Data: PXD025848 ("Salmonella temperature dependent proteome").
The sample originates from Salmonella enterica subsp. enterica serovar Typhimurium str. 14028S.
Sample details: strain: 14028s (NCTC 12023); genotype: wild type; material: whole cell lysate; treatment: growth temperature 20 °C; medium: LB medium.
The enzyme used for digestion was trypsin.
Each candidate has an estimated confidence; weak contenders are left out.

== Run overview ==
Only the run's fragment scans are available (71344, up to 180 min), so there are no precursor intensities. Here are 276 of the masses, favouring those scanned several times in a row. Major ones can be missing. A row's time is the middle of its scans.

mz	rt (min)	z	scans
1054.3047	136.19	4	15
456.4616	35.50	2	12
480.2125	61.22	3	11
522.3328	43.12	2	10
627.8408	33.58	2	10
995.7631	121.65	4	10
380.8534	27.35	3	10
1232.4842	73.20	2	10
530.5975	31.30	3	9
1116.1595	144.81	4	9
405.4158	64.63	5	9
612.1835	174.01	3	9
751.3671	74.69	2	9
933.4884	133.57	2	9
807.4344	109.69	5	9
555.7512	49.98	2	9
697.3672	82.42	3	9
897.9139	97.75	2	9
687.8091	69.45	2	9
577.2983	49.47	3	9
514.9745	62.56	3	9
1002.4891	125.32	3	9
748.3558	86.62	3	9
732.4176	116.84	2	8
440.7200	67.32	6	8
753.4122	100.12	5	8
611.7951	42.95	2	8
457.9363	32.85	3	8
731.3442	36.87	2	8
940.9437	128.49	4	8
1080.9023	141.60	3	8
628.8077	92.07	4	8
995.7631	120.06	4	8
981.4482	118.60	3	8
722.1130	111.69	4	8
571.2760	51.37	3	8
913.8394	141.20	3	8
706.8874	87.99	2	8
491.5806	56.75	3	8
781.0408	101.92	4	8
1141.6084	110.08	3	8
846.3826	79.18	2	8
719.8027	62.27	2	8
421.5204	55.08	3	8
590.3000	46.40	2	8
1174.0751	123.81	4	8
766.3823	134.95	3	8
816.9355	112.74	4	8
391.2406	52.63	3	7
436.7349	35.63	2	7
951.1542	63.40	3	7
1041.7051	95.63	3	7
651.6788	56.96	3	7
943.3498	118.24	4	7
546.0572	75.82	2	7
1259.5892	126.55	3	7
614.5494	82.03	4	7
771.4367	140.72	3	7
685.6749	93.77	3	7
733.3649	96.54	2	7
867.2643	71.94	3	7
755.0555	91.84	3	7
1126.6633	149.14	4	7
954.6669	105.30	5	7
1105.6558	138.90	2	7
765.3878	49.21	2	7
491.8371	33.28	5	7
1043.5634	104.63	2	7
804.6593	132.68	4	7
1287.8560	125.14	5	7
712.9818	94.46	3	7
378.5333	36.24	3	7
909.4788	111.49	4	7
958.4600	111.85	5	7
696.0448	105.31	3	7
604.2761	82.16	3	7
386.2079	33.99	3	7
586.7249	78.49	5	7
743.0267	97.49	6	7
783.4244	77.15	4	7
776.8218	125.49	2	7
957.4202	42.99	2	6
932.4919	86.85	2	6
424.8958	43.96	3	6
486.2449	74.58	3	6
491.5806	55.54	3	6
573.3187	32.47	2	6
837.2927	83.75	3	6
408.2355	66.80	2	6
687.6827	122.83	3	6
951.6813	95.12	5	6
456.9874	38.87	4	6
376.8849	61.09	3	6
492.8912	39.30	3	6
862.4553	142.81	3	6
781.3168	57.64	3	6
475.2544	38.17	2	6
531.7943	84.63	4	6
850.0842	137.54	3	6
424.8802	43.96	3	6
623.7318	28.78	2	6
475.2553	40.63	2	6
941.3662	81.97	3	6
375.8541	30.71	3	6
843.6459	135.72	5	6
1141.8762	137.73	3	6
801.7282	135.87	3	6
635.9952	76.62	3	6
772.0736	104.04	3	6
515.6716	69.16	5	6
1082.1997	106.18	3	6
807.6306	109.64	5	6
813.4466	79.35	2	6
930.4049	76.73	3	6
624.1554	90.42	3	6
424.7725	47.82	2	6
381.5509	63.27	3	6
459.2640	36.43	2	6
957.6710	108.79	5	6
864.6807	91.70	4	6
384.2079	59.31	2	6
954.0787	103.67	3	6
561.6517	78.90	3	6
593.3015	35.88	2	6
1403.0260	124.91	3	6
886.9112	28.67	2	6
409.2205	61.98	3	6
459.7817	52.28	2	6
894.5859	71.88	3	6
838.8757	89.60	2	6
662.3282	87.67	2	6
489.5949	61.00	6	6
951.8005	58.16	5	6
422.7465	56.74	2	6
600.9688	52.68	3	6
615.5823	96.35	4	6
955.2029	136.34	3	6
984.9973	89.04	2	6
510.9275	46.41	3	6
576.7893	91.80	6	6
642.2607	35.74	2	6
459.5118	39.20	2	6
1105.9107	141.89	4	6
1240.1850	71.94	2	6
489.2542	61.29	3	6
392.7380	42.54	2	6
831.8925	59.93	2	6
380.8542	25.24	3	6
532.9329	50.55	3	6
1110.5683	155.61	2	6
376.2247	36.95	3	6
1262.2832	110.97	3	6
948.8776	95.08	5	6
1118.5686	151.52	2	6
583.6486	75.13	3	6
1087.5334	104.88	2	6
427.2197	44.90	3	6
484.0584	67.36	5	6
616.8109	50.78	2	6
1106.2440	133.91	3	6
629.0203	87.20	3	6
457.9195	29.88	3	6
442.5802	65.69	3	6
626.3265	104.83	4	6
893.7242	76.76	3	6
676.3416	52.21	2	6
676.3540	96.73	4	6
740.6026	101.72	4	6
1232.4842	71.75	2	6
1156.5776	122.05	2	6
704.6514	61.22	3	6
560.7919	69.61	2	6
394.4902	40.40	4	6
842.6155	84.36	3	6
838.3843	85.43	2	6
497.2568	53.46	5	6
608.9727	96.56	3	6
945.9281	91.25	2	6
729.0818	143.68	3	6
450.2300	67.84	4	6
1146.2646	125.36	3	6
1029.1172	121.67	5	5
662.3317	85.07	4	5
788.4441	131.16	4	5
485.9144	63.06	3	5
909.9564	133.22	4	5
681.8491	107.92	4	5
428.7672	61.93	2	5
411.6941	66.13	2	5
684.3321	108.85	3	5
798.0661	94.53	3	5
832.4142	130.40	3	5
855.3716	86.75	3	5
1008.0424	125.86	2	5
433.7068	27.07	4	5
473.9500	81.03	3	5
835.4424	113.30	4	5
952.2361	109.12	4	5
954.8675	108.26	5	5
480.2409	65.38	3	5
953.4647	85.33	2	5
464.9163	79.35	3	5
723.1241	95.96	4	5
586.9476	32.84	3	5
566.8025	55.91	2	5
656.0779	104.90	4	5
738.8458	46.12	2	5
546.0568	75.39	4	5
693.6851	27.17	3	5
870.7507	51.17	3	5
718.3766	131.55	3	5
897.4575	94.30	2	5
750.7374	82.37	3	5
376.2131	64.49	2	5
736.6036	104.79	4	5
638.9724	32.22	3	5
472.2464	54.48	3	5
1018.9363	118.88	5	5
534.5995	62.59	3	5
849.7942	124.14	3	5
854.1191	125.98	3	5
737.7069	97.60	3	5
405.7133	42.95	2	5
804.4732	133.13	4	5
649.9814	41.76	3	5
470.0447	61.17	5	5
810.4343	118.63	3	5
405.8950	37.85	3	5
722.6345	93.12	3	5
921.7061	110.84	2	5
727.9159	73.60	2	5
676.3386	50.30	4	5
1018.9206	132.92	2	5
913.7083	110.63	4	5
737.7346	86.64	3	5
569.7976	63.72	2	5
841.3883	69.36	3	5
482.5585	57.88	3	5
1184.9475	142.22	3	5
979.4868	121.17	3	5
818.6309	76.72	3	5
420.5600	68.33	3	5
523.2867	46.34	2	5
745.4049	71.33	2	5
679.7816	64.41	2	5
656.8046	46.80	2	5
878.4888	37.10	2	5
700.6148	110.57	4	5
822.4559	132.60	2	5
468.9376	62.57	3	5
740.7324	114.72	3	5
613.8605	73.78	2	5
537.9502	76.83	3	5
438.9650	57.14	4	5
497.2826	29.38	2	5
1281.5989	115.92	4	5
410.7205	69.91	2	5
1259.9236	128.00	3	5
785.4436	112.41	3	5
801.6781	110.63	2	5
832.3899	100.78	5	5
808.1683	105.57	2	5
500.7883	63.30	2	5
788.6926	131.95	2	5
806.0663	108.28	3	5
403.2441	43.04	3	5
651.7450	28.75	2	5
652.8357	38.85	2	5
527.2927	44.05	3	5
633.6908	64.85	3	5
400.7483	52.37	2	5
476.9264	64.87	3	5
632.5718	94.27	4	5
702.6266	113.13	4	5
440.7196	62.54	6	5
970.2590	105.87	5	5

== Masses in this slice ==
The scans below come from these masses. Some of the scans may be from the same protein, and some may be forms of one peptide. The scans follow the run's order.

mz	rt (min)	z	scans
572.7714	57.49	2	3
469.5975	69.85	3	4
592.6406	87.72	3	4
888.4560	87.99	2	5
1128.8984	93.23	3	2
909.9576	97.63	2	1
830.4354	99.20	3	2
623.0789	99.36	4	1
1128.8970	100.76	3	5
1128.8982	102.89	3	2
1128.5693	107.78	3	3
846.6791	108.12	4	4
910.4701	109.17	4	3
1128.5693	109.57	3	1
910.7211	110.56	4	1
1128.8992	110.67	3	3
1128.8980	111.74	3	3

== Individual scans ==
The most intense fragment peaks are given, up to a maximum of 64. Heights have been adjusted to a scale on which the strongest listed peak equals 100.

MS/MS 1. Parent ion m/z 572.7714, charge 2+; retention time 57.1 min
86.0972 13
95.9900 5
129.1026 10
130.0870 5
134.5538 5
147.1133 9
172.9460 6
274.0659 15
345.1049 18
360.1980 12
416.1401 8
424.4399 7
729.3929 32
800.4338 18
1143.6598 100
Top hit: [Carbamyl]-DDAAGQAIANR
P(correct): 0.40
From: Flagellin (fliC, P06179) (or a close relative), if the peptide is right
Annotation:
m/z 86.0972: imm L/I
m/z 274.0659: b2
m/z 345.1049: b3
m/z 360.1980: y3
m/z 416.1401: b4
m/z 729.3929: y7
m/z 800.4338: y8

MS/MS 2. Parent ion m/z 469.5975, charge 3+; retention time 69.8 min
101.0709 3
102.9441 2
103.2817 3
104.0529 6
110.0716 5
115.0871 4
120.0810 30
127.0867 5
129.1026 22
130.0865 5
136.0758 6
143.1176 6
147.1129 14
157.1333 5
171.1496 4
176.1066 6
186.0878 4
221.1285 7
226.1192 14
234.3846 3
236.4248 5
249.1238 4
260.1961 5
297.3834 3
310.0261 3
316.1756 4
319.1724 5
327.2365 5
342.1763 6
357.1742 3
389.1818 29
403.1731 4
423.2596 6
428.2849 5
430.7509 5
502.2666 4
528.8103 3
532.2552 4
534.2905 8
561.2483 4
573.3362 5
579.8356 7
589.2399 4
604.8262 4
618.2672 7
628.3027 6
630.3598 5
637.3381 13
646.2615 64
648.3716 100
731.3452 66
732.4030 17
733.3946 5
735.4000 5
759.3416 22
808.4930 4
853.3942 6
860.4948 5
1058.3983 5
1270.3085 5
Top hit: FTANIKGLTQASR
P(correct): 0.75
Not ruled out: MDRGKGLPQYIK selected as M+1 (confidence 0.10)
The fragments do not clearly separate these candidates.
From: Flagellin (fliC, P06179) (or a close relative), if the peptide is right
Annotation, assuming the first:
m/z 101.0709: imm Q
m/z 120.0810: imm F
m/z 221.1285: a2
m/z 249.1238: b2
m/z 430.7509: y8++
m/z 579.8356: y11++
m/z 630.3598: y12++
m/z 732.4030: b7
m/z 860.4948: y8

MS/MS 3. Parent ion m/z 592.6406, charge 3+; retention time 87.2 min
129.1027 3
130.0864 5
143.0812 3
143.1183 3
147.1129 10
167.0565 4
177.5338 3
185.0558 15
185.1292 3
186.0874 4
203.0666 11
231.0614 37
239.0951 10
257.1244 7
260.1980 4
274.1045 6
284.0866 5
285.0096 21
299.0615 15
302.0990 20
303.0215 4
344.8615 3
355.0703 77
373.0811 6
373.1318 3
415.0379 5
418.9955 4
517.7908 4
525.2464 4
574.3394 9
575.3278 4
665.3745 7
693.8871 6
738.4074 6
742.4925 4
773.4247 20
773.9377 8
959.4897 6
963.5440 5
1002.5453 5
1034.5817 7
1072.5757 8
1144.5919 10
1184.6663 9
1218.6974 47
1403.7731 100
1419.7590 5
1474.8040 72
Top hit: DDAAGQAIANRFTANIK
P(correct): 0.99
From: Flagellin (fliC, P06179) (or a close relative)
Annotation:
m/z 129.1027: y1-H2O
m/z 130.0864: y1-NH3
m/z 143.0812: internal-AA
m/z 147.1129: y1
m/z 185.1292: internal-AI
m/z 186.0874: internal-GQ
m/z 203.0666: a2
m/z 231.0614: b2
m/z 257.1244: internal-AGQ
m/z 260.1980: y2
m/z 274.1045: a3
m/z 284.0866: b3-H2O
m/z 302.0990: b3
m/z 373.1318: b4
m/z 517.7908: y9++
m/z 574.3394: y10++
m/z 665.3745: y12-NH3++
m/z 693.8871: y13-NH3++
m/z 773.4247: y15++
m/z 963.5440: y8
m/z 1034.5817: y9
m/z 1218.6974: y11
m/z 1403.7731: y13
m/z 1474.8040: y14

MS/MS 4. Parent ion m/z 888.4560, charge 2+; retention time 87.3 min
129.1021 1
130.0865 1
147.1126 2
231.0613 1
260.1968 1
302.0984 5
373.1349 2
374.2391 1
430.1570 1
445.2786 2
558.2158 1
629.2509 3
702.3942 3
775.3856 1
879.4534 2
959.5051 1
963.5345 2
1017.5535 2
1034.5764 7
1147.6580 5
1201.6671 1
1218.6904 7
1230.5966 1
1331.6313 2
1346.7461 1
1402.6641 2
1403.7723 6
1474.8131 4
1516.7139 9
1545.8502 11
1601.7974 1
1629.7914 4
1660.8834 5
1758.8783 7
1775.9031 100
The same neutral mass as scan 3, at another charge and at about the same time. Shared peaks include that scan's b4, y1, y2, y8, y9, y11, y13 and y14.
Top hit: DDAAGQAIANRFTANIK
P(correct): 0.99
From: Flagellin (fliC, P06179) (or a close relative)
Annotation:
m/z 129.1021: y1-H2O
m/z 130.0865: y1-NH3
m/z 147.1126: y1
m/z 231.0613: b2
m/z 260.1968: y2
m/z 302.0984: b3
m/z 373.1349: b4
m/z 374.2391: y3
m/z 430.1570: b5
m/z 445.2786: y4
m/z 558.2158: b6
m/z 629.2509: b7
m/z 702.3942: y13++
m/z 879.4534: precursor-H2O++
m/z 963.5345: y8
m/z 1017.5535: y9-NH3
m/z 1034.5764: y9
m/z 1147.6580: y10
m/z 1201.6671: y11-NH3
m/z 1218.6904: y11
m/z 1230.5966: b12
m/z 1331.6313: b13
m/z 1346.7461: y12
m/z 1402.6641: b14
m/z 1403.7723: y13
m/z 1474.8131: y14
m/z 1516.7139: b15
m/z 1545.8502: y15
m/z 1601.7974: a16
m/z 1629.7914: b16
m/z 1660.8834: y16
m/z 1775.9031: precursor

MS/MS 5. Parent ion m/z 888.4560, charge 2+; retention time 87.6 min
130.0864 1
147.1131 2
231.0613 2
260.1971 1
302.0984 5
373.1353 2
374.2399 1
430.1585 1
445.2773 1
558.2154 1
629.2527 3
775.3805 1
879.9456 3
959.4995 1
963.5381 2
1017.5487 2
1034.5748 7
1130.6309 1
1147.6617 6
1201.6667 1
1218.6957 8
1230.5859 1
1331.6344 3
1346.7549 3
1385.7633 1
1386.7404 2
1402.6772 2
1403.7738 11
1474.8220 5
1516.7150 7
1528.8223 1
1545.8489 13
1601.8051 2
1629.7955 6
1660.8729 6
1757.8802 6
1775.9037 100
The same precursor as scan 4 and at about the same time. Recurring here: scan 4's y9, y10, y11, y12, y13, y14, y15 and y16.
Top hit: DDAAGQAIANRFTANIK
P(correct): 0.99
From: Flagellin (fliC, P06179) (or a close relative)
Annotation:
m/z 130.0864: y1-NH3
m/z 147.1131: y1
m/z 231.0613: b2
m/z 260.1971: y2
m/z 302.0984: b3
m/z 373.1353: b4
m/z 374.2399: y3
m/z 430.1585: b5
m/z 445.2773: y4
m/z 558.2154: b6
m/z 629.2527: b7
m/z 879.9456: precursor-NH3++
m/z 963.5381: y8
m/z 1017.5487: y9-NH3
m/z 1034.5748: y9
m/z 1130.6309: y10-NH3
m/z 1147.6617: y10
m/z 1201.6667: y11-NH3
m/z 1218.6957: y11
m/z 1230.5859: b12
m/z 1331.6344: b13
m/z 1346.7549: y12
m/z 1385.7633: y13-H2O
m/z 1386.7404: y13-NH3
m/z 1402.6772: b14
m/z 1403.7738: y13
m/z 1474.8220: y14
m/z 1516.7150: b15
m/z 1528.8223: y15-NH3
m/z 1545.8489: y15
m/z 1601.8051: a16
m/z 1629.7955: b16
m/z 1660.8729: y16
m/z 1775.9037: precursor

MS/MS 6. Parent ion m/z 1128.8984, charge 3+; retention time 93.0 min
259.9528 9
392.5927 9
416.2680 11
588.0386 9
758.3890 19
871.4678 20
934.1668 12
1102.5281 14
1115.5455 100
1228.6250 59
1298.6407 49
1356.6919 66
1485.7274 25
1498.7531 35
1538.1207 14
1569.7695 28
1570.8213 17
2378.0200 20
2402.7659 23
Top hit: GLTQASRNANDGISIAQTTEGALN[Deamidated]EINNNLQR
P(correct): 0.85
From: Flagellin (fliC, P06179) (or a close relative)
Annotation:
m/z 416.2680: y3
m/z 758.3890: y6
m/z 871.4678: y7
m/z 1115.5455: y9
m/z 1228.6250: y10
m/z 1298.6407: b13
m/z 1356.6919: y12
m/z 1485.7274: y13
m/z 1498.7531: b15
m/z 1569.7695: b16

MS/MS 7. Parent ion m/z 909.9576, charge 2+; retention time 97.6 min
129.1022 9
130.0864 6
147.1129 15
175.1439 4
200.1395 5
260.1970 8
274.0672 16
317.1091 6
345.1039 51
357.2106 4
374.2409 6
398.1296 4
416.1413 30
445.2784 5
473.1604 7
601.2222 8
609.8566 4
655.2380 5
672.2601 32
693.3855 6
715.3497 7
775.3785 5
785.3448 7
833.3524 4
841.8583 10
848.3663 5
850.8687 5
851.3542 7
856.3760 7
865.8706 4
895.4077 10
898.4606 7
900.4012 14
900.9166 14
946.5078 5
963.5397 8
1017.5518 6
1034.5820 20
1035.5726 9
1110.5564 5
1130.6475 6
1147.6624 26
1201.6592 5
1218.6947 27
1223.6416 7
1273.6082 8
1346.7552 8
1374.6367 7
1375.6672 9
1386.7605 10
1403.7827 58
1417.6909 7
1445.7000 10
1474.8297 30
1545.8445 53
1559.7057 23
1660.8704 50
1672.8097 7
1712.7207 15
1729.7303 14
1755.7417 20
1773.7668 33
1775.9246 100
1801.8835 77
Against scan 3, the neutral mass is about 43.00 Da heavier. Recurring here: scan 3's y1, y2, y8, y9, y11, y13 and y14. Shifted by that mass: scan 3's b2 to 274.0672, b3 to 345.1039, b4 to 416.1413.
Top hit: [Carbamyl]-DDAAGQAIANRFTANIK
P(correct): 0.85
From: Flagellin (fliC, P06179) (or a close relative)
Annotation:
m/z 129.1022: y1-H2O
m/z 130.0864: y1-NH3
m/z 147.1129: y1
m/z 260.1970: y2
m/z 274.0672: b2
m/z 317.1091: a3
m/z 345.1039: b3
m/z 357.2106: y3-NH3
m/z 374.2409: y3
m/z 398.1296: b4-H2O
m/z 416.1413: b4
m/z 445.2784: y4
m/z 473.1604: b5
m/z 601.2222: b6
m/z 609.8566: y11++
m/z 655.2380: b7-NH3
m/z 672.2601: b7
m/z 693.3855: y6
m/z 785.3448: b8
m/z 856.3760: b9
m/z 946.5078: y8-NH3
m/z 963.5397: y8
m/z 1017.5518: y9-NH3
m/z 1034.5820: y9
m/z 1130.6475: y10-NH3
m/z 1147.6624: y10
m/z 1201.6592: y11-NH3
m/z 1218.6947: y11
m/z 1273.6082: b12
m/z 1346.7552: y12
m/z 1374.6367: b13
m/z 1386.7605: y13-NH3
m/z 1403.7827: y13
m/z 1417.6909: a14
m/z 1445.7000: b14
m/z 1474.8297: y14
m/z 1545.8445: y15
m/z 1559.7057: b15
m/z 1660.8704: y16
m/z 1672.8097: b16

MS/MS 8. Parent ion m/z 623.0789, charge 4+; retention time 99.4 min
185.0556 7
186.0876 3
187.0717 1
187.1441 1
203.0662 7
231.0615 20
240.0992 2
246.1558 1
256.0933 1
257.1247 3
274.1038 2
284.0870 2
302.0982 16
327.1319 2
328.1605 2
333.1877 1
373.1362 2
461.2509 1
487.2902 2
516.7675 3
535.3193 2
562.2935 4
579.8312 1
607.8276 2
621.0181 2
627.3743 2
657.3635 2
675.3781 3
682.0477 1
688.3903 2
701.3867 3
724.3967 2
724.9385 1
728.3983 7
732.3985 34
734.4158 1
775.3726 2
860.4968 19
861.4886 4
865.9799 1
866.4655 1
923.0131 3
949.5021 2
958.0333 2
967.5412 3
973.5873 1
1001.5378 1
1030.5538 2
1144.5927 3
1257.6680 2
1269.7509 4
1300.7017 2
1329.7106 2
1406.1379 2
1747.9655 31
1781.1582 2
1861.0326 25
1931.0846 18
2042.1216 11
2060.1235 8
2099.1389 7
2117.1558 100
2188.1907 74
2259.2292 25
Against scan 3, this peptide measures about 713.39 Da heavier. Recurring here: that scan's b2, b3 and b4. Shifted by that mass: that scan's y1 to 860.4968 (y8 here), y2 to 973.5873 (y9 here), y9 to 1747.9655 (y16 here), y13 to 2117.1558 (y20 here), y14 to 2188.1907 (y21 here).
Top hit: DDAAGQAIANRFTANIKGLTQASR
P(correct): 0.99
From: Flagellin (fliC, P06179) (or a close relative)
Annotation:
m/z 186.0876: internal-GQ
m/z 187.0717: internal-DA
m/z 203.0662: a2
m/z 231.0615: b2
m/z 257.1247: internal-AGQ
m/z 274.1038: a3
m/z 284.0870: b3-H2O
m/z 302.0982: b3
m/z 328.1605: internal-AAGQ
m/z 333.1877: y3
m/z 373.1362: b4
m/z 461.2509: y4
m/z 487.2902: y9++
m/z 562.2935: y5
m/z 579.8312: y11++
m/z 621.0181: y17+++
m/z 657.3635: y6-H2O
m/z 675.3781: y6
m/z 732.3985: y7
m/z 860.4968: y8
m/z 865.9799: y16-NH3++
m/z 958.0333: y18-NH3++
m/z 973.5873: y9
m/z 1747.9655: y16
m/z 1861.0326: y17
m/z 2042.1216: y19-H2O
m/z 2060.1235: y19
m/z 2099.1389: y20-H2O
m/z 2117.1558: y20
m/z 2188.1907: y21
m/z 2259.2292: y22

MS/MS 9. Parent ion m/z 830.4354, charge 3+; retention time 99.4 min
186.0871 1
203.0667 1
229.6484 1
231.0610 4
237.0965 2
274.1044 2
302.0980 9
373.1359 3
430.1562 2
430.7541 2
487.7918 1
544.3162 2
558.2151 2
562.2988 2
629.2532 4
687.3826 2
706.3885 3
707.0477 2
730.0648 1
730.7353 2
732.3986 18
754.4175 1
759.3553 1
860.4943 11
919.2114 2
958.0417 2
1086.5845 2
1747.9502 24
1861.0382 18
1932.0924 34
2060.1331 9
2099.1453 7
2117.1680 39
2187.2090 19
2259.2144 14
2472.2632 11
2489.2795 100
Same neutral mass as scan 8, in a different charge state and at about the same time. Recurring here: that scan's y5, y7, y8, y16, y17, y19, y20 and y22.
Top hit: DDAAGQAIANRFTANIKGLTQASR
P(correct): 0.90
From: Flagellin (fliC, P06179) (or a close relative)
Annotation:
m/z 186.0871: internal-GQ
m/z 203.0667: a2
m/z 231.0610: b2
m/z 274.1044: a3
m/z 302.0980: b3
m/z 373.1359: b4
m/z 430.1562: b5
m/z 430.7541: y8++
m/z 544.3162: y10++
m/z 558.2151: b6
m/z 562.2988: y5
m/z 629.2532: b7
m/z 730.0648: y21+++
m/z 732.3986: y7
m/z 860.4943: y8
m/z 1747.9502: y16
m/z 1861.0382: y17
m/z 1932.0924: y18
m/z 2060.1331: y19
m/z 2099.1453: y20-H2O
m/z 2117.1680: y20
m/z 2259.2144: y22
m/z 2489.2795: precursor

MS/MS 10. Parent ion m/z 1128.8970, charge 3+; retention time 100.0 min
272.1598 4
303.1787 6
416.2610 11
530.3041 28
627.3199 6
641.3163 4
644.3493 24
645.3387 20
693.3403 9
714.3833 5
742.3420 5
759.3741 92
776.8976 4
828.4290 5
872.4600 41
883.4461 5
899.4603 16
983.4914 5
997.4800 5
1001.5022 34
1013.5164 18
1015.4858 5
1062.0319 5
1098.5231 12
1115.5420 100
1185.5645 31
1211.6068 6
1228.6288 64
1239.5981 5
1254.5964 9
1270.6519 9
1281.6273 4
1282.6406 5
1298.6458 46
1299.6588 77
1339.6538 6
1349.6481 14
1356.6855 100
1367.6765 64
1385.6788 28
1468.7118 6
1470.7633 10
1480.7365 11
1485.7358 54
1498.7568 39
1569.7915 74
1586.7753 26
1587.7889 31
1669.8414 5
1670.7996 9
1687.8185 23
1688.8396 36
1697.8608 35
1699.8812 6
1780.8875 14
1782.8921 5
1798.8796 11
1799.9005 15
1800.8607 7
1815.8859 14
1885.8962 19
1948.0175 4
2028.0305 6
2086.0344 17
The same precursor as scan 6, but 7 min later. A modification may sit on another residue here, which would move the fragments between the two sites. The peaks in common include that scan's b13, b15, b16, y3, y9, y10, y12 and y13.
Top hit: GLTQASRNANDGISIAQTTEGALNEIN[Deamidated]NNLQR
P(correct): 0.80
Not ruled out: GLTQASRNANDGISIAQTTEGALNEINN[Deamidated]NLQR (confidence 0.15)
The doubt is over which residue is modified.
From: Flagellin (fliC, P06179) (or a close relative)
Annotation, assuming the first:
m/z 272.1598: b3
m/z 303.1787: y2
m/z 416.2610: y3
m/z 530.3041: y4
m/z 627.3199: y5-NH3
m/z 641.3163: b13-NH3++
m/z 644.3493: y5
m/z 693.3403: b14++
m/z 714.3833: b7
m/z 742.3420: y6-NH3
m/z 759.3741: y6
m/z 776.8976: b16-NH3++
m/z 828.4290: b8
m/z 872.4600: y7
m/z 899.4603: b9
m/z 983.4914: y8-H2O
m/z 1001.5022: y8
m/z 1013.5164: b10
m/z 1098.5231: y9-NH3
m/z 1115.5420: y9
m/z 1185.5645: b12
m/z 1211.6068: y10-NH3
m/z 1228.6288: y10
m/z 1270.6519: a13
m/z 1281.6273: b13-NH3
m/z 1282.6406: y11-NH3
m/z 1298.6458: b13
m/z 1299.6588: y11
m/z 1339.6538: y12-NH3
m/z 1356.6855: y12
m/z 1367.6765: b14-H2O
m/z 1385.6788: b14
m/z 1468.7118: y13-NH3
m/z 1470.7633: a15
m/z 1480.7365: b15-H2O
m/z 1485.7358: y13
m/z 1498.7568: b15
m/z 1569.7915: b16
m/z 1586.7753: y14
m/z 1587.7889: y14 isotope
m/z 1670.7996: y15-NH3
m/z 1687.8185: y15
m/z 1697.8608: b17
m/z 1780.8875: b18-H2O
m/z 1798.8796: b18
m/z 1815.8859: y16
m/z 2086.0344: b21

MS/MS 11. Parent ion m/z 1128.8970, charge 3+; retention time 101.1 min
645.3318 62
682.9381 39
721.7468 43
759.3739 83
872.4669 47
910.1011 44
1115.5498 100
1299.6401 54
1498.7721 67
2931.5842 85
Top hit: GLTQASRNANDGISIAQTTEGALNEINNN[Deamidated]LQR
P(correct): 0.25
Not ruled out: GLTQASRNANDGISIAQTTEGALNEINN[Deamidated]NLQR (confidence 0.25); GLTQASRNANDGISIAQTTEGALNEINNNLQ[Deamidated]R (confidence 0.05)
The doubt is over which residue is modified.
From: Flagellin (fliC, P06179) (or a close relative), if the peptide is right
Annotation, assuming the first:
m/z 645.3318: y5
m/z 759.3739: y6
m/z 872.4669: y7
m/z 1115.5498: y9
m/z 1299.6401: y11
m/z 1498.7721: b15

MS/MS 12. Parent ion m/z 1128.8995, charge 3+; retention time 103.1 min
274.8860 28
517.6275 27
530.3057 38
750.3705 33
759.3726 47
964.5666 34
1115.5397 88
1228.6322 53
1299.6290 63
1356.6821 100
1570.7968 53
Top hit: GLTQASRNANDGISIAQTTEGALNEINN[Deamidated]NLQR
P(correct): 0.50
Not ruled out: GLTQASRNANDGISIAQTTEGALNEINNN[Deamidated]LQR (confidence 0.05)
The doubt is over which residue is modified.
From: Flagellin (fliC, P06179) (or a close relative), if the peptide is right
Annotation, assuming the first:
m/z 530.3057: y4
m/z 759.3726: y6
m/z 1115.5397: y9
m/z 1228.6322: y10
m/z 1356.6821: y12

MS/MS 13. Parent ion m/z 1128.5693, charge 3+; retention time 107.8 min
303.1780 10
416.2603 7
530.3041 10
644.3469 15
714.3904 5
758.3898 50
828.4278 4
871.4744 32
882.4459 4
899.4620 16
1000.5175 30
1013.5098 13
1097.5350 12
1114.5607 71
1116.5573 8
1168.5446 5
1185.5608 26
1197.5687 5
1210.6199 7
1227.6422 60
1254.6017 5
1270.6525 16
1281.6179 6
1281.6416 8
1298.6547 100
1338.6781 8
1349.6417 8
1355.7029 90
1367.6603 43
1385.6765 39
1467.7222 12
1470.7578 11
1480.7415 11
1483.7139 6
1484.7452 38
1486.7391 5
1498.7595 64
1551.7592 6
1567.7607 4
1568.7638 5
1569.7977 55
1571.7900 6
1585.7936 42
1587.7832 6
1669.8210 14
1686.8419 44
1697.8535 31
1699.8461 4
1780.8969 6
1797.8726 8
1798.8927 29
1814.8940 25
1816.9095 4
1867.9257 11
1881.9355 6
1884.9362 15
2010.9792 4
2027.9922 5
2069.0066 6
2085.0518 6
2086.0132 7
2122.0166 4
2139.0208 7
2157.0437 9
Against scan 6, this peptide measures about 0.99 Da lighter. Shared peaks include scan 6's b13, b15, b16, y3, y6 and y7. Moved by the same mass: scan 6's y9 to 1114.5607, y10 to 1227.6422, y12 to 1355.7029, y13 to 1484.7452.
Top hit: GLTQASRNANDGISIAQTTEGALNEINNNLQR
P(correct): 0.99
From: Flagellin (fliC, P06179) (or a close relative)
Annotation:
m/z 303.1780: y2
m/z 416.2603: y3
m/z 530.3041: y4
m/z 644.3469: y5
m/z 714.3904: b7
m/z 758.3898: y6
m/z 828.4278: b8
m/z 871.4744: y7
m/z 882.4459: b9-NH3
m/z 899.4620: b9
m/z 1000.5175: y8
m/z 1013.5098: b10
m/z 1097.5350: y9-NH3
m/z 1114.5607: y9
m/z 1185.5608: b12
m/z 1210.6199: y10-NH3
m/z 1227.6422: y10
m/z 1270.6525: a13
m/z 1281.6179: b13-NH3
m/z 1298.6547: b13
m/z 1338.6781: y12-NH3
m/z 1355.7029: y12
m/z 1367.6603: b14-H2O
m/z 1385.6765: b14
m/z 1467.7222: y13-NH3
m/z 1470.7578: a15
m/z 1480.7415: b15-H2O
m/z 1484.7452: y13
m/z 1498.7595: b15
m/z 1568.7638: y14-NH3
m/z 1569.7977: b16
m/z 1585.7936: y14
m/z 1669.8210: y15-NH3
m/z 1686.8419: y15
m/z 1697.8535: b17
m/z 1780.8969: b18-H2O
m/z 1797.8726: y16-NH3
m/z 1798.8927: b18
m/z 1814.8940: y16
m/z 1867.9257: y17-H2O
m/z 1881.9355: b19-H2O
m/z 2010.9792: b20-H2O
m/z 2086.0132: b21
m/z 2157.0437: b22

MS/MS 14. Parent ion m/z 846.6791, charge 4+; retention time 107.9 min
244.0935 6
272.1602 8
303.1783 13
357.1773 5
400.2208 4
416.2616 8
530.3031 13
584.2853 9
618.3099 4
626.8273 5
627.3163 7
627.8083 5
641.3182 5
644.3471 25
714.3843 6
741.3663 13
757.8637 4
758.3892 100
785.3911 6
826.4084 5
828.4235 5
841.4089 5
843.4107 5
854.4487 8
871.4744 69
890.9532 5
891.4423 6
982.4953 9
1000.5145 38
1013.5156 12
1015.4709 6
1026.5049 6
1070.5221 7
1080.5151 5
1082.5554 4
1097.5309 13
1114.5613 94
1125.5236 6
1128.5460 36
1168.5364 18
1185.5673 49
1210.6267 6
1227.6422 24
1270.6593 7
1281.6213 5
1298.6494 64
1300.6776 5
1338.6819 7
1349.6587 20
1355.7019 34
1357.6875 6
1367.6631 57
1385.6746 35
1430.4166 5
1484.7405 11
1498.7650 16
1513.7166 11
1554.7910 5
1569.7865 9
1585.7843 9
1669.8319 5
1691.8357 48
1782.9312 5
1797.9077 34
Same neutral mass as scan 13, in a different charge state and at about the same time. Recurring here: scan 13's y6, y7, y8, y9, y10, y12, y13 and y14.
Top hit: GLTQASRNANDGISIAQTTEGALNEINNNLQR
P(correct): 0.99
From: Flagellin (fliC, P06179) (or a close relative)
Annotation:
m/z 244.0935: internal-NE
m/z 272.1602: b3
m/z 303.1783: y2
m/z 357.1773: internal-LNE
m/z 400.2208: b4
m/z 416.2616: y3
m/z 530.3031: y4
m/z 584.2853: b12-H2O++
m/z 627.3163: y5-NH3
m/z 641.3182: b13-NH3++
m/z 644.3471: y5
m/z 714.3843: b7
m/z 741.3663: y6-NH3
m/z 758.3892: y6
m/z 785.3911: b16++
m/z 828.4235: b8
m/z 854.4487: y7-NH3
m/z 871.4744: y7
m/z 890.9532: b18-H2O++
m/z 891.4423: b18-NH3++
m/z 982.4953: y8-H2O
m/z 1000.5145: y8
m/z 1013.5156: b10
m/z 1070.5221: b22-NH3++
m/z 1097.5309: y9-NH3
m/z 1114.5613: y9
m/z 1128.5460: b11
m/z 1168.5364: b12-NH3
m/z 1185.5673: b12
m/z 1210.6267: y10-NH3
m/z 1227.6422: y10
m/z 1281.6213: b13-NH3
m/z 1298.6494: b13
m/z 1338.6819: y12-NH3
m/z 1355.7019: y12
m/z 1357.6875: a14
m/z 1367.6631: b14-H2O
m/z 1385.6746: b14
m/z 1484.7405: y13
m/z 1498.7650: b15
m/z 1569.7865: b16
m/z 1585.7843: y14
m/z 1669.8319: y15-NH3

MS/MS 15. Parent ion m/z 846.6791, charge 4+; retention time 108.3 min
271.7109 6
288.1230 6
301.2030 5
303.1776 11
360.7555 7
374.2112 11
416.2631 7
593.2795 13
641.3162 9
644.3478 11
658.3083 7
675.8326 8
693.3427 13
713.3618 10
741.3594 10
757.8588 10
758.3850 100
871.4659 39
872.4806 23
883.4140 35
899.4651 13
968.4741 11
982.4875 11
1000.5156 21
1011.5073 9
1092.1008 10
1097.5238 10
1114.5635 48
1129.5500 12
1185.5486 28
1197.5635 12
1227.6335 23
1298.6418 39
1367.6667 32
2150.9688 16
Same precursor as scan 14 and at about the same time. The peaks in common include that scan's y2, y3, y5, y6, y7, y8, y9 and y10.
Top hit: GLTQASRNANDGISIAQTTEGALNEINNNLQR
P(correct): 0.90
From: Flagellin (fliC, P06179) (or a close relative)
Annotation:
m/z 303.1776: y2
m/z 416.2631: y3
m/z 593.2795: b12++
m/z 641.3162: b13-NH3++
m/z 644.3478: y5
m/z 693.3427: b14++
m/z 741.3594: y6-NH3
m/z 758.3850: y6
m/z 871.4659: y7
m/z 899.4651: b9
m/z 982.4875: y8-H2O
m/z 1000.5156: y8
m/z 1097.5238: y9-NH3
m/z 1114.5635: y9
m/z 1185.5486: b12
m/z 1227.6335: y10
m/z 1298.6418: b13
m/z 1367.6667: b14-H2O

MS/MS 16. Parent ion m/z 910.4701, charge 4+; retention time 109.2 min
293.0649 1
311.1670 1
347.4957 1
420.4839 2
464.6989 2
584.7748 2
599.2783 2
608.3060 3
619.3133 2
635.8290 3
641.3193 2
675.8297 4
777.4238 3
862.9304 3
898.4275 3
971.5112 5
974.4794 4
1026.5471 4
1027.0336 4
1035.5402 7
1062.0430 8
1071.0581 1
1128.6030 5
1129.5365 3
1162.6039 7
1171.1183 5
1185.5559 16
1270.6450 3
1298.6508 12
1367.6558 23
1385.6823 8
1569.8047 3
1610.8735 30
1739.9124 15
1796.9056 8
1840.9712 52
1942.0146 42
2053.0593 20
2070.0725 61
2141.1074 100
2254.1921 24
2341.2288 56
Compared with scan 14, this peptide measures about 255.16 Da heavier. Recurring here: scan 14's b12, b13, b14 and b16. Shifted by that mass: scan 14's y12 to 1610.8735 (y14 here), y13 to 1739.9124 (y15 here), y14 to 1840.9712 (y16 here).
Top hit: GLTQASRNANDGISIAQTTEGALNEINNNLQRVR
P(correct): 0.90
From: Flagellin (fliC, P06179) (or a close relative)
Annotation:
m/z 584.7748: b12-NH3++
m/z 641.3193: b13-NH3++
m/z 777.4238: y13++
m/z 971.5112: y17++
m/z 1027.0336: y18-NH3++
m/z 1035.5402: y18++
m/z 1071.0581: y19++
m/z 1162.6039: y21-NH3++
m/z 1171.1183: y21++
m/z 1185.5559: b12
m/z 1270.6450: a13
m/z 1298.6508: b13
m/z 1385.6823: b14
m/z 1569.8047: b16
m/z 1610.8735: y14
m/z 1739.9124: y15
m/z 1840.9712: y16
m/z 1942.0146: y17
m/z 2053.0593: y18-NH3
m/z 2070.0725: y18
m/z 2141.1074: y19
m/z 2254.1921: y20
m/z 2341.2288: y21

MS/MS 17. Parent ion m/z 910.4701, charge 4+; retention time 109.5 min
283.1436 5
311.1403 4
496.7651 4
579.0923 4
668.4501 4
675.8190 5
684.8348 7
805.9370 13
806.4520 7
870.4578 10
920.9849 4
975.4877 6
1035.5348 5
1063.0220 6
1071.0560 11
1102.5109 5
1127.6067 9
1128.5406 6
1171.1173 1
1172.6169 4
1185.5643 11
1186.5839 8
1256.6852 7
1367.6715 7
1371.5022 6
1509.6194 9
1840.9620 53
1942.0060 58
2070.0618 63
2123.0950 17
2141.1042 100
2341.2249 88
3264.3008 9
Same precursor as scan 16 and at about the same time. The peaks in common include scan 16's y16, y17, y18, y18++, y19, y19++, y21 and y21++.
Top hit: GLTQASRNANDGISIAQTTEGALNEINNNLQRVR
P(correct): 0.90
From: Flagellin (fliC, P06179) (or a close relative)
Annotation:
m/z 684.8348: b14-NH3++
m/z 805.9370: y14++
m/z 870.4578: y15++
m/z 920.9849: y16++
m/z 1035.5348: y18++
m/z 1071.0560: y19++
m/z 1127.6067: y20++
m/z 1128.5406: b11
m/z 1171.1173: y21++
m/z 1185.5643: b12
m/z 1367.6715: b14-H2O
m/z 1840.9620: y16
m/z 1942.0060: y17
m/z 2070.0618: y18
m/z 2123.0950: y19-H2O
m/z 2141.1042: y19
m/z 2341.2249: y21

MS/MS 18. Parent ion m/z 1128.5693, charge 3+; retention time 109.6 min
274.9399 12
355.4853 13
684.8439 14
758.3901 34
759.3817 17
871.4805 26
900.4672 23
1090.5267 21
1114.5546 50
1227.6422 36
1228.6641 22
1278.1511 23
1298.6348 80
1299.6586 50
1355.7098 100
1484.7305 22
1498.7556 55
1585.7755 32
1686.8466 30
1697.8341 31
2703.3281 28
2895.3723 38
The same precursor as scan 13, but 2 min later. Shared peaks include that scan's y6, y7, y9, y10, y12, y13, y14 and y15.
Top hit: GLTQASRNANDGISIAQTTEGALNEINNNLQR
P(correct): 0.90
From: Flagellin (fliC, P06179) (or a close relative)
Annotation:
m/z 758.3901: y6
m/z 871.4805: y7
m/z 1114.5546: y9
m/z 1227.6422: y10
m/z 1298.6348: b13
m/z 1355.7098: y12
m/z 1484.7305: y13
m/z 1498.7556: b15
m/z 1585.7755: y14
m/z 1686.8466: y15
m/z 1697.8341: b17

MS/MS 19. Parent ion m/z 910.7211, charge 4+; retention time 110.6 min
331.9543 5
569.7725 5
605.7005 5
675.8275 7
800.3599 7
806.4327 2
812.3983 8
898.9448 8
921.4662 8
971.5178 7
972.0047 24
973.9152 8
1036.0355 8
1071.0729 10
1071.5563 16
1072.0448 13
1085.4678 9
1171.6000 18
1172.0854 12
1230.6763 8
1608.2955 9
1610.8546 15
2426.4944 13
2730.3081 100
Top hit: GLTQASRNANDGISIAQTTEGALNEINN[Deamidated]NLQRVR
P(correct): 0.15
Not ruled out: GLTQASRNANDGISIAQTTEGALNEINNN[Deamidated]LQRVR (confidence 0.15); GLTQASRNANDGISIAQTTEGALNEIN[Deamidated]NNLQRVR (confidence 0.15); GLTQASRNANDGISIAQTTEGALN[Deamidated]EINNNLQRVR (confidence 0.10)
The doubt is over which residue is modified.
From: Flagellin (fliC, P06179) (or a close relative), if the peptide is right
Annotation, assuming the first:
m/z 806.4327: y14++
m/z 921.4662: y16++
m/z 972.0047: y17++
m/z 1036.0355: y18++
m/z 1071.5563: y19++
m/z 1171.6000: y21++

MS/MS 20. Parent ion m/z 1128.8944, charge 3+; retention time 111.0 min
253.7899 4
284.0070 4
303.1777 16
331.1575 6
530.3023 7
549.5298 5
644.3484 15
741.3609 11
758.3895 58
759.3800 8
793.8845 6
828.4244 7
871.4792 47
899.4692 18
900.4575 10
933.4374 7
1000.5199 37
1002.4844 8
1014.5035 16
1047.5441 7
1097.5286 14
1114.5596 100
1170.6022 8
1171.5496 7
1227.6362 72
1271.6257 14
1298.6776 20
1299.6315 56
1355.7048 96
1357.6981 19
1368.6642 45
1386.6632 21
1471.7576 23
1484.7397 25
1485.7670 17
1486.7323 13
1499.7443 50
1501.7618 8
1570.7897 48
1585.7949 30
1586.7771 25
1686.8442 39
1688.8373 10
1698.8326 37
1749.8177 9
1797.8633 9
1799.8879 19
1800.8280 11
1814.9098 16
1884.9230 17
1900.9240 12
Relative to scan 14, the neutral mass is about 0.97 Da heavier. Recurring here: that scan's y6, y7, y8, y9, y10, y12, y13 and y14. Shifted by that mass: scan 14's b10 to 1014.5035, b13 to 1299.6315, b14 to 1386.6632, b15 to 1499.7443, b16 to 1570.7897.
Top hit: GLTQASRNAN[Deamidated]DGISIAQTTEGALNEINNNLQR
P(correct): 0.90
Not ruled out: GLTQASRN[Deamidated]ANDGISIAQTTEGALNEINNNLQR (confidence 0.05)
The doubt is over which residue is modified.
From: Flagellin (fliC, P06179) (or a close relative)
Annotation, assuming the first:
m/z 303.1777: y2
m/z 530.3023: y4
m/z 644.3484: y5
m/z 741.3609: y6-NH3
m/z 758.3895: y6
m/z 828.4244: b8
m/z 871.4792: y7
m/z 899.4692: b9
m/z 900.4575: b18++
m/z 1000.5199: y8
m/z 1014.5035: b10
m/z 1097.5286: y9-NH3
m/z 1114.5596: y9
m/z 1227.6362: y10
m/z 1298.6776: y11
m/z 1299.6315: b13
m/z 1355.7048: y12
m/z 1368.6642: b14-H2O
m/z 1386.6632: b14
m/z 1471.7576: a15
m/z 1484.7397: y13
m/z 1499.7443: b15
m/z 1570.7897: b16
m/z 1585.7949: y14
m/z 1686.8442: y15
m/z 1698.8326: b17
m/z 1797.8633: y16-NH3
m/z 1799.8879: b18
m/z 1814.9098: y16
m/z 1900.9240: b19

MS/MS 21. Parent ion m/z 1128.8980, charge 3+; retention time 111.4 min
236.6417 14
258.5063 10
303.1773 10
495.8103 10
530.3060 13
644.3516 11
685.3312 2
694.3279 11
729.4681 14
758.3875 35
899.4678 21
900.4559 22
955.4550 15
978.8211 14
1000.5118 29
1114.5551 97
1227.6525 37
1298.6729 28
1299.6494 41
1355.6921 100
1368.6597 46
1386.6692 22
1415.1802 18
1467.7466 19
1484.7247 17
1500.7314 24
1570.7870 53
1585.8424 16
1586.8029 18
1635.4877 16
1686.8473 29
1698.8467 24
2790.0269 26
The same precursor as scan 20 and at about the same time. The peaks in common include scan 20's y6, y8, y9, y10, y11, y12, y13 and y15.
Top hit: GLTQASRNAN[Deamidated]DGISIAQTTEGALNEINNNLQR
P(correct): 0.65
Not ruled out: GLTQASRN[Deamidated]ANDGISIAQTTEGALNEINNNLQR (confidence 0.25); GLTQ[Deamidated]ASRNANDGISIAQTTEGALNEINNNLQR (confidence 0.05)
The doubt is over which residue is modified.
From: Flagellin (fliC, P06179) (or a close relative)
Annotation, assuming the first:
m/z 303.1773: y2
m/z 530.3060: y4
m/z 644.3516: y5
m/z 685.3312: b14-NH3++
m/z 758.3875: y6
m/z 899.4678: b9
m/z 900.4559: b18++
m/z 1000.5118: y8
m/z 1114.5551: y9
m/z 1227.6525: y10
m/z 1298.6729: y11
m/z 1299.6494: b13
m/z 1355.6921: y12
m/z 1368.6597: b14-H2O
m/z 1386.6692: b14
m/z 1467.7466: y13-NH3
m/z 1484.7247: y13
m/z 1570.7870: b16
m/z 1686.8473: y15
m/z 1698.8467: b17

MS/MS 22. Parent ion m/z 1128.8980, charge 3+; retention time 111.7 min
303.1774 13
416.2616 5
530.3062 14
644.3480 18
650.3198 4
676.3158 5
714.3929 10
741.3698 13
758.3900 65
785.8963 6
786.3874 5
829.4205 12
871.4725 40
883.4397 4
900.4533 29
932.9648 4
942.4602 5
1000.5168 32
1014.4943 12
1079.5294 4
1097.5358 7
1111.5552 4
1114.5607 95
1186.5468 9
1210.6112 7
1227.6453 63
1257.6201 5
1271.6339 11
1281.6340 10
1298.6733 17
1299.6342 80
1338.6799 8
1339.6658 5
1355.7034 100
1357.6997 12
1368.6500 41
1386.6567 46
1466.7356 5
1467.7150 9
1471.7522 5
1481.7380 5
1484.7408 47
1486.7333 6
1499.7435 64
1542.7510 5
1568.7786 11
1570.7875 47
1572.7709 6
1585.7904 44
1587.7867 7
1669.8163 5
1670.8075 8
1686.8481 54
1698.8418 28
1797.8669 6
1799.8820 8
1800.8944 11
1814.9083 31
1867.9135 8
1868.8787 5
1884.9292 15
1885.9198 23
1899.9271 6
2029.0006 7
The same precursor as scan 6, but 19 min later. A modification may sit on another residue here, which would move the fragments between the two sites. Shared peaks include that scan's y3, y6 and y7.
Top hit: GLTQASRN[Deamidated]ANDGISIAQTTEGALNEINNNLQR
P(correct): 0.90
From: Flagellin (fliC, P06179) (or a close relative)
Annotation:
m/z 303.1774: y2
m/z 416.2616: y3
m/z 530.3062: y4
m/z 644.3480: y5
m/z 650.3198: b13++
m/z 714.3929: b7
m/z 741.3698: y6-NH3
m/z 758.3900: y6
m/z 785.8963: b16++
m/z 829.4205: b8
m/z 871.4725: y7
m/z 883.4397: b9-NH3
m/z 900.4533: b9
m/z 942.4602: b19-NH3++
m/z 1000.5168: y8
m/z 1014.4943: b10
m/z 1079.5294: b22++
m/z 1097.5358: y9-NH3
m/z 1114.5607: y9
m/z 1186.5468: b12
m/z 1210.6112: y10-NH3
m/z 1227.6453: y10
m/z 1257.6201: b25++
m/z 1271.6339: a13
m/z 1281.6340: b13-H2O
m/z 1298.6733: y11
m/z 1299.6342: b13
m/z 1338.6799: y12-NH3
m/z 1355.7034: y12
m/z 1368.6500: b14-H2O
m/z 1386.6567: b14
m/z 1466.7356: y13-H2O
m/z 1467.7150: y13-NH3
m/z 1471.7522: a15
m/z 1481.7380: b15-H2O
m/z 1484.7408: y13
m/z 1499.7435: b15
m/z 1568.7786: y14-NH3
m/z 1570.7875: b16
m/z 1585.7904: y14
m/z 1669.8163: y15-NH3
m/z 1670.8075: y15-NH3 isotope
m/z 1686.8481: y15
m/z 1698.8418: b17
m/z 1797.8669: y16-NH3
m/z 1799.8820: b18
m/z 1800.8944: b18 isotope
m/z 1814.9083: y16
m/z 1867.9135: y17-H2O
m/z 1885.9198: y17

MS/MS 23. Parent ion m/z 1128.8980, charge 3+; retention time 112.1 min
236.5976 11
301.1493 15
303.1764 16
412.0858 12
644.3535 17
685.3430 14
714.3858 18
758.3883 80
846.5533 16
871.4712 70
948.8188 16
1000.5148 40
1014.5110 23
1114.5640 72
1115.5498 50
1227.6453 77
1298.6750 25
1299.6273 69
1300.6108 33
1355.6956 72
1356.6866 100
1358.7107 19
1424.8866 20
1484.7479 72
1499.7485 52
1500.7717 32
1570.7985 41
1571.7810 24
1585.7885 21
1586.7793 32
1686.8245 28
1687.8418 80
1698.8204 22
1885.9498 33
Same precursor as scan 22 and at about the same time. A modification may sit on another residue here, which would move the fragments between the two sites. The peaks in common include scan 22's y9, y10, y11, y12, y13, y14, y15 and y17.
Top hit: GLTQASRNAN[Deamidated]DGISIAQTTEGALNEINNNLQR
P(correct): 0.55
Not ruled out: GLTQASRN[Deamidated]ANDGISIAQTTEGALNEINNNLQR (confidence 0.35)
The doubt is over which residue is modified.
From: Flagellin (fliC, P06179) (or a close relative)
Annotation, assuming the first:
m/z 301.1493: internal-TQA
m/z 303.1764: y2
m/z 644.3535: y5
m/z 714.3858: b7
m/z 758.3883: y6
m/z 871.4712: y7
m/z 1000.5148: y8
m/z 1014.5110: b10
m/z 1114.5640: y9
m/z 1227.6453: y10
m/z 1298.6750: y11
m/z 1299.6273: b13
m/z 1355.6956: y12
m/z 1484.7479: y13
m/z 1499.7485: b15
m/z 1570.7985: b16
m/z 1585.7885: y14
m/z 1586.7793: y14 isotope
m/z 1686.8245: y15
m/z 1698.8204: b17
m/z 1885.9498: y17

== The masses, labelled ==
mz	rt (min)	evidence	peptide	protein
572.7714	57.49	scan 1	[Carbamyl]-DDAAGQAIANR (only a guess)	fliC (or a close relative), if the peptide is right
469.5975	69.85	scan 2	FTANIKGLTQASR (uncertain)	fliC (or a close relative), if the peptide is right
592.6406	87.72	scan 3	DDAAGQAIANRFTANIK	fliC (or a close relative)
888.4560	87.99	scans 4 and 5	DDAAGQAIANRFTANIK	fliC (or a close relative)
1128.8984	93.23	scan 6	GLTQASRNANDGISIAQTTEGALN[Deamidated]EINNNLQR	fliC (or a close relative)
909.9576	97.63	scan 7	[Carbamyl]-DDAAGQAIANRFTANIK	fliC (or a close relative)
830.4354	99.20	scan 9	DDAAGQAIANRFTANIKGLTQASR	fliC (or a close relative)
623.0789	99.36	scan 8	DDAAGQAIANRFTANIKGLTQASR	fliC (or a close relative)
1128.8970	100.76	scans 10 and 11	GLTQASRNANDGISIAQTTEGALNEIN[Deamidated]NNLQR (site uncertain)	fliC (or a close relative)
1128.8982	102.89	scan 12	GLTQASRNANDGISIAQTTEGALNEINN[Deamidated]NLQR (only a guess)	fliC (or a close relative), if the peptide is right
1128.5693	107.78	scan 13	GLTQASRNANDGISIAQTTEGALNEINNNLQR	fliC (or a close relative)
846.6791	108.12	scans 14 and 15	GLTQASRNANDGISIAQTTEGALNEINNNLQR	fliC (or a close relative)
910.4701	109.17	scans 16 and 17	GLTQASRNANDGISIAQTTEGALNEINNNLQRVR	fliC (or a close relative)
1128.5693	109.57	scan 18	GLTQASRNANDGISIAQTTEGALNEINNNLQR	fliC (or a close relative)
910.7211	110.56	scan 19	GLTQASRNANDGISIAQTTEGALNEINN[Deamidated]NLQRVR (only a guess)	fliC (or a close relative), if the peptide is right
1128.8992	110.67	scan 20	GLTQASRNAN[Deamidated]DGISIAQTTEGALNEINNNLQR (site uncertain)	fliC (or a close relative)
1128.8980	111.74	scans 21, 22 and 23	GLTQASRN[Deamidated]ANDGISIAQTTEGALNEINNNLQR	fliC (or a close relative)

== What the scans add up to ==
- Scans 3, 4, 5, 6, 7, 8, 9, 10, 13, 14, 15, 16, 17, 18, 20, 21, 22 and 23: 4 peptides of Flagellin (fliC, P06179). These scans cover residues 43-93 of its 495 residues. Each could also come from a close relative. Scans 1, 2, 11, 12 and 19 may belong here too.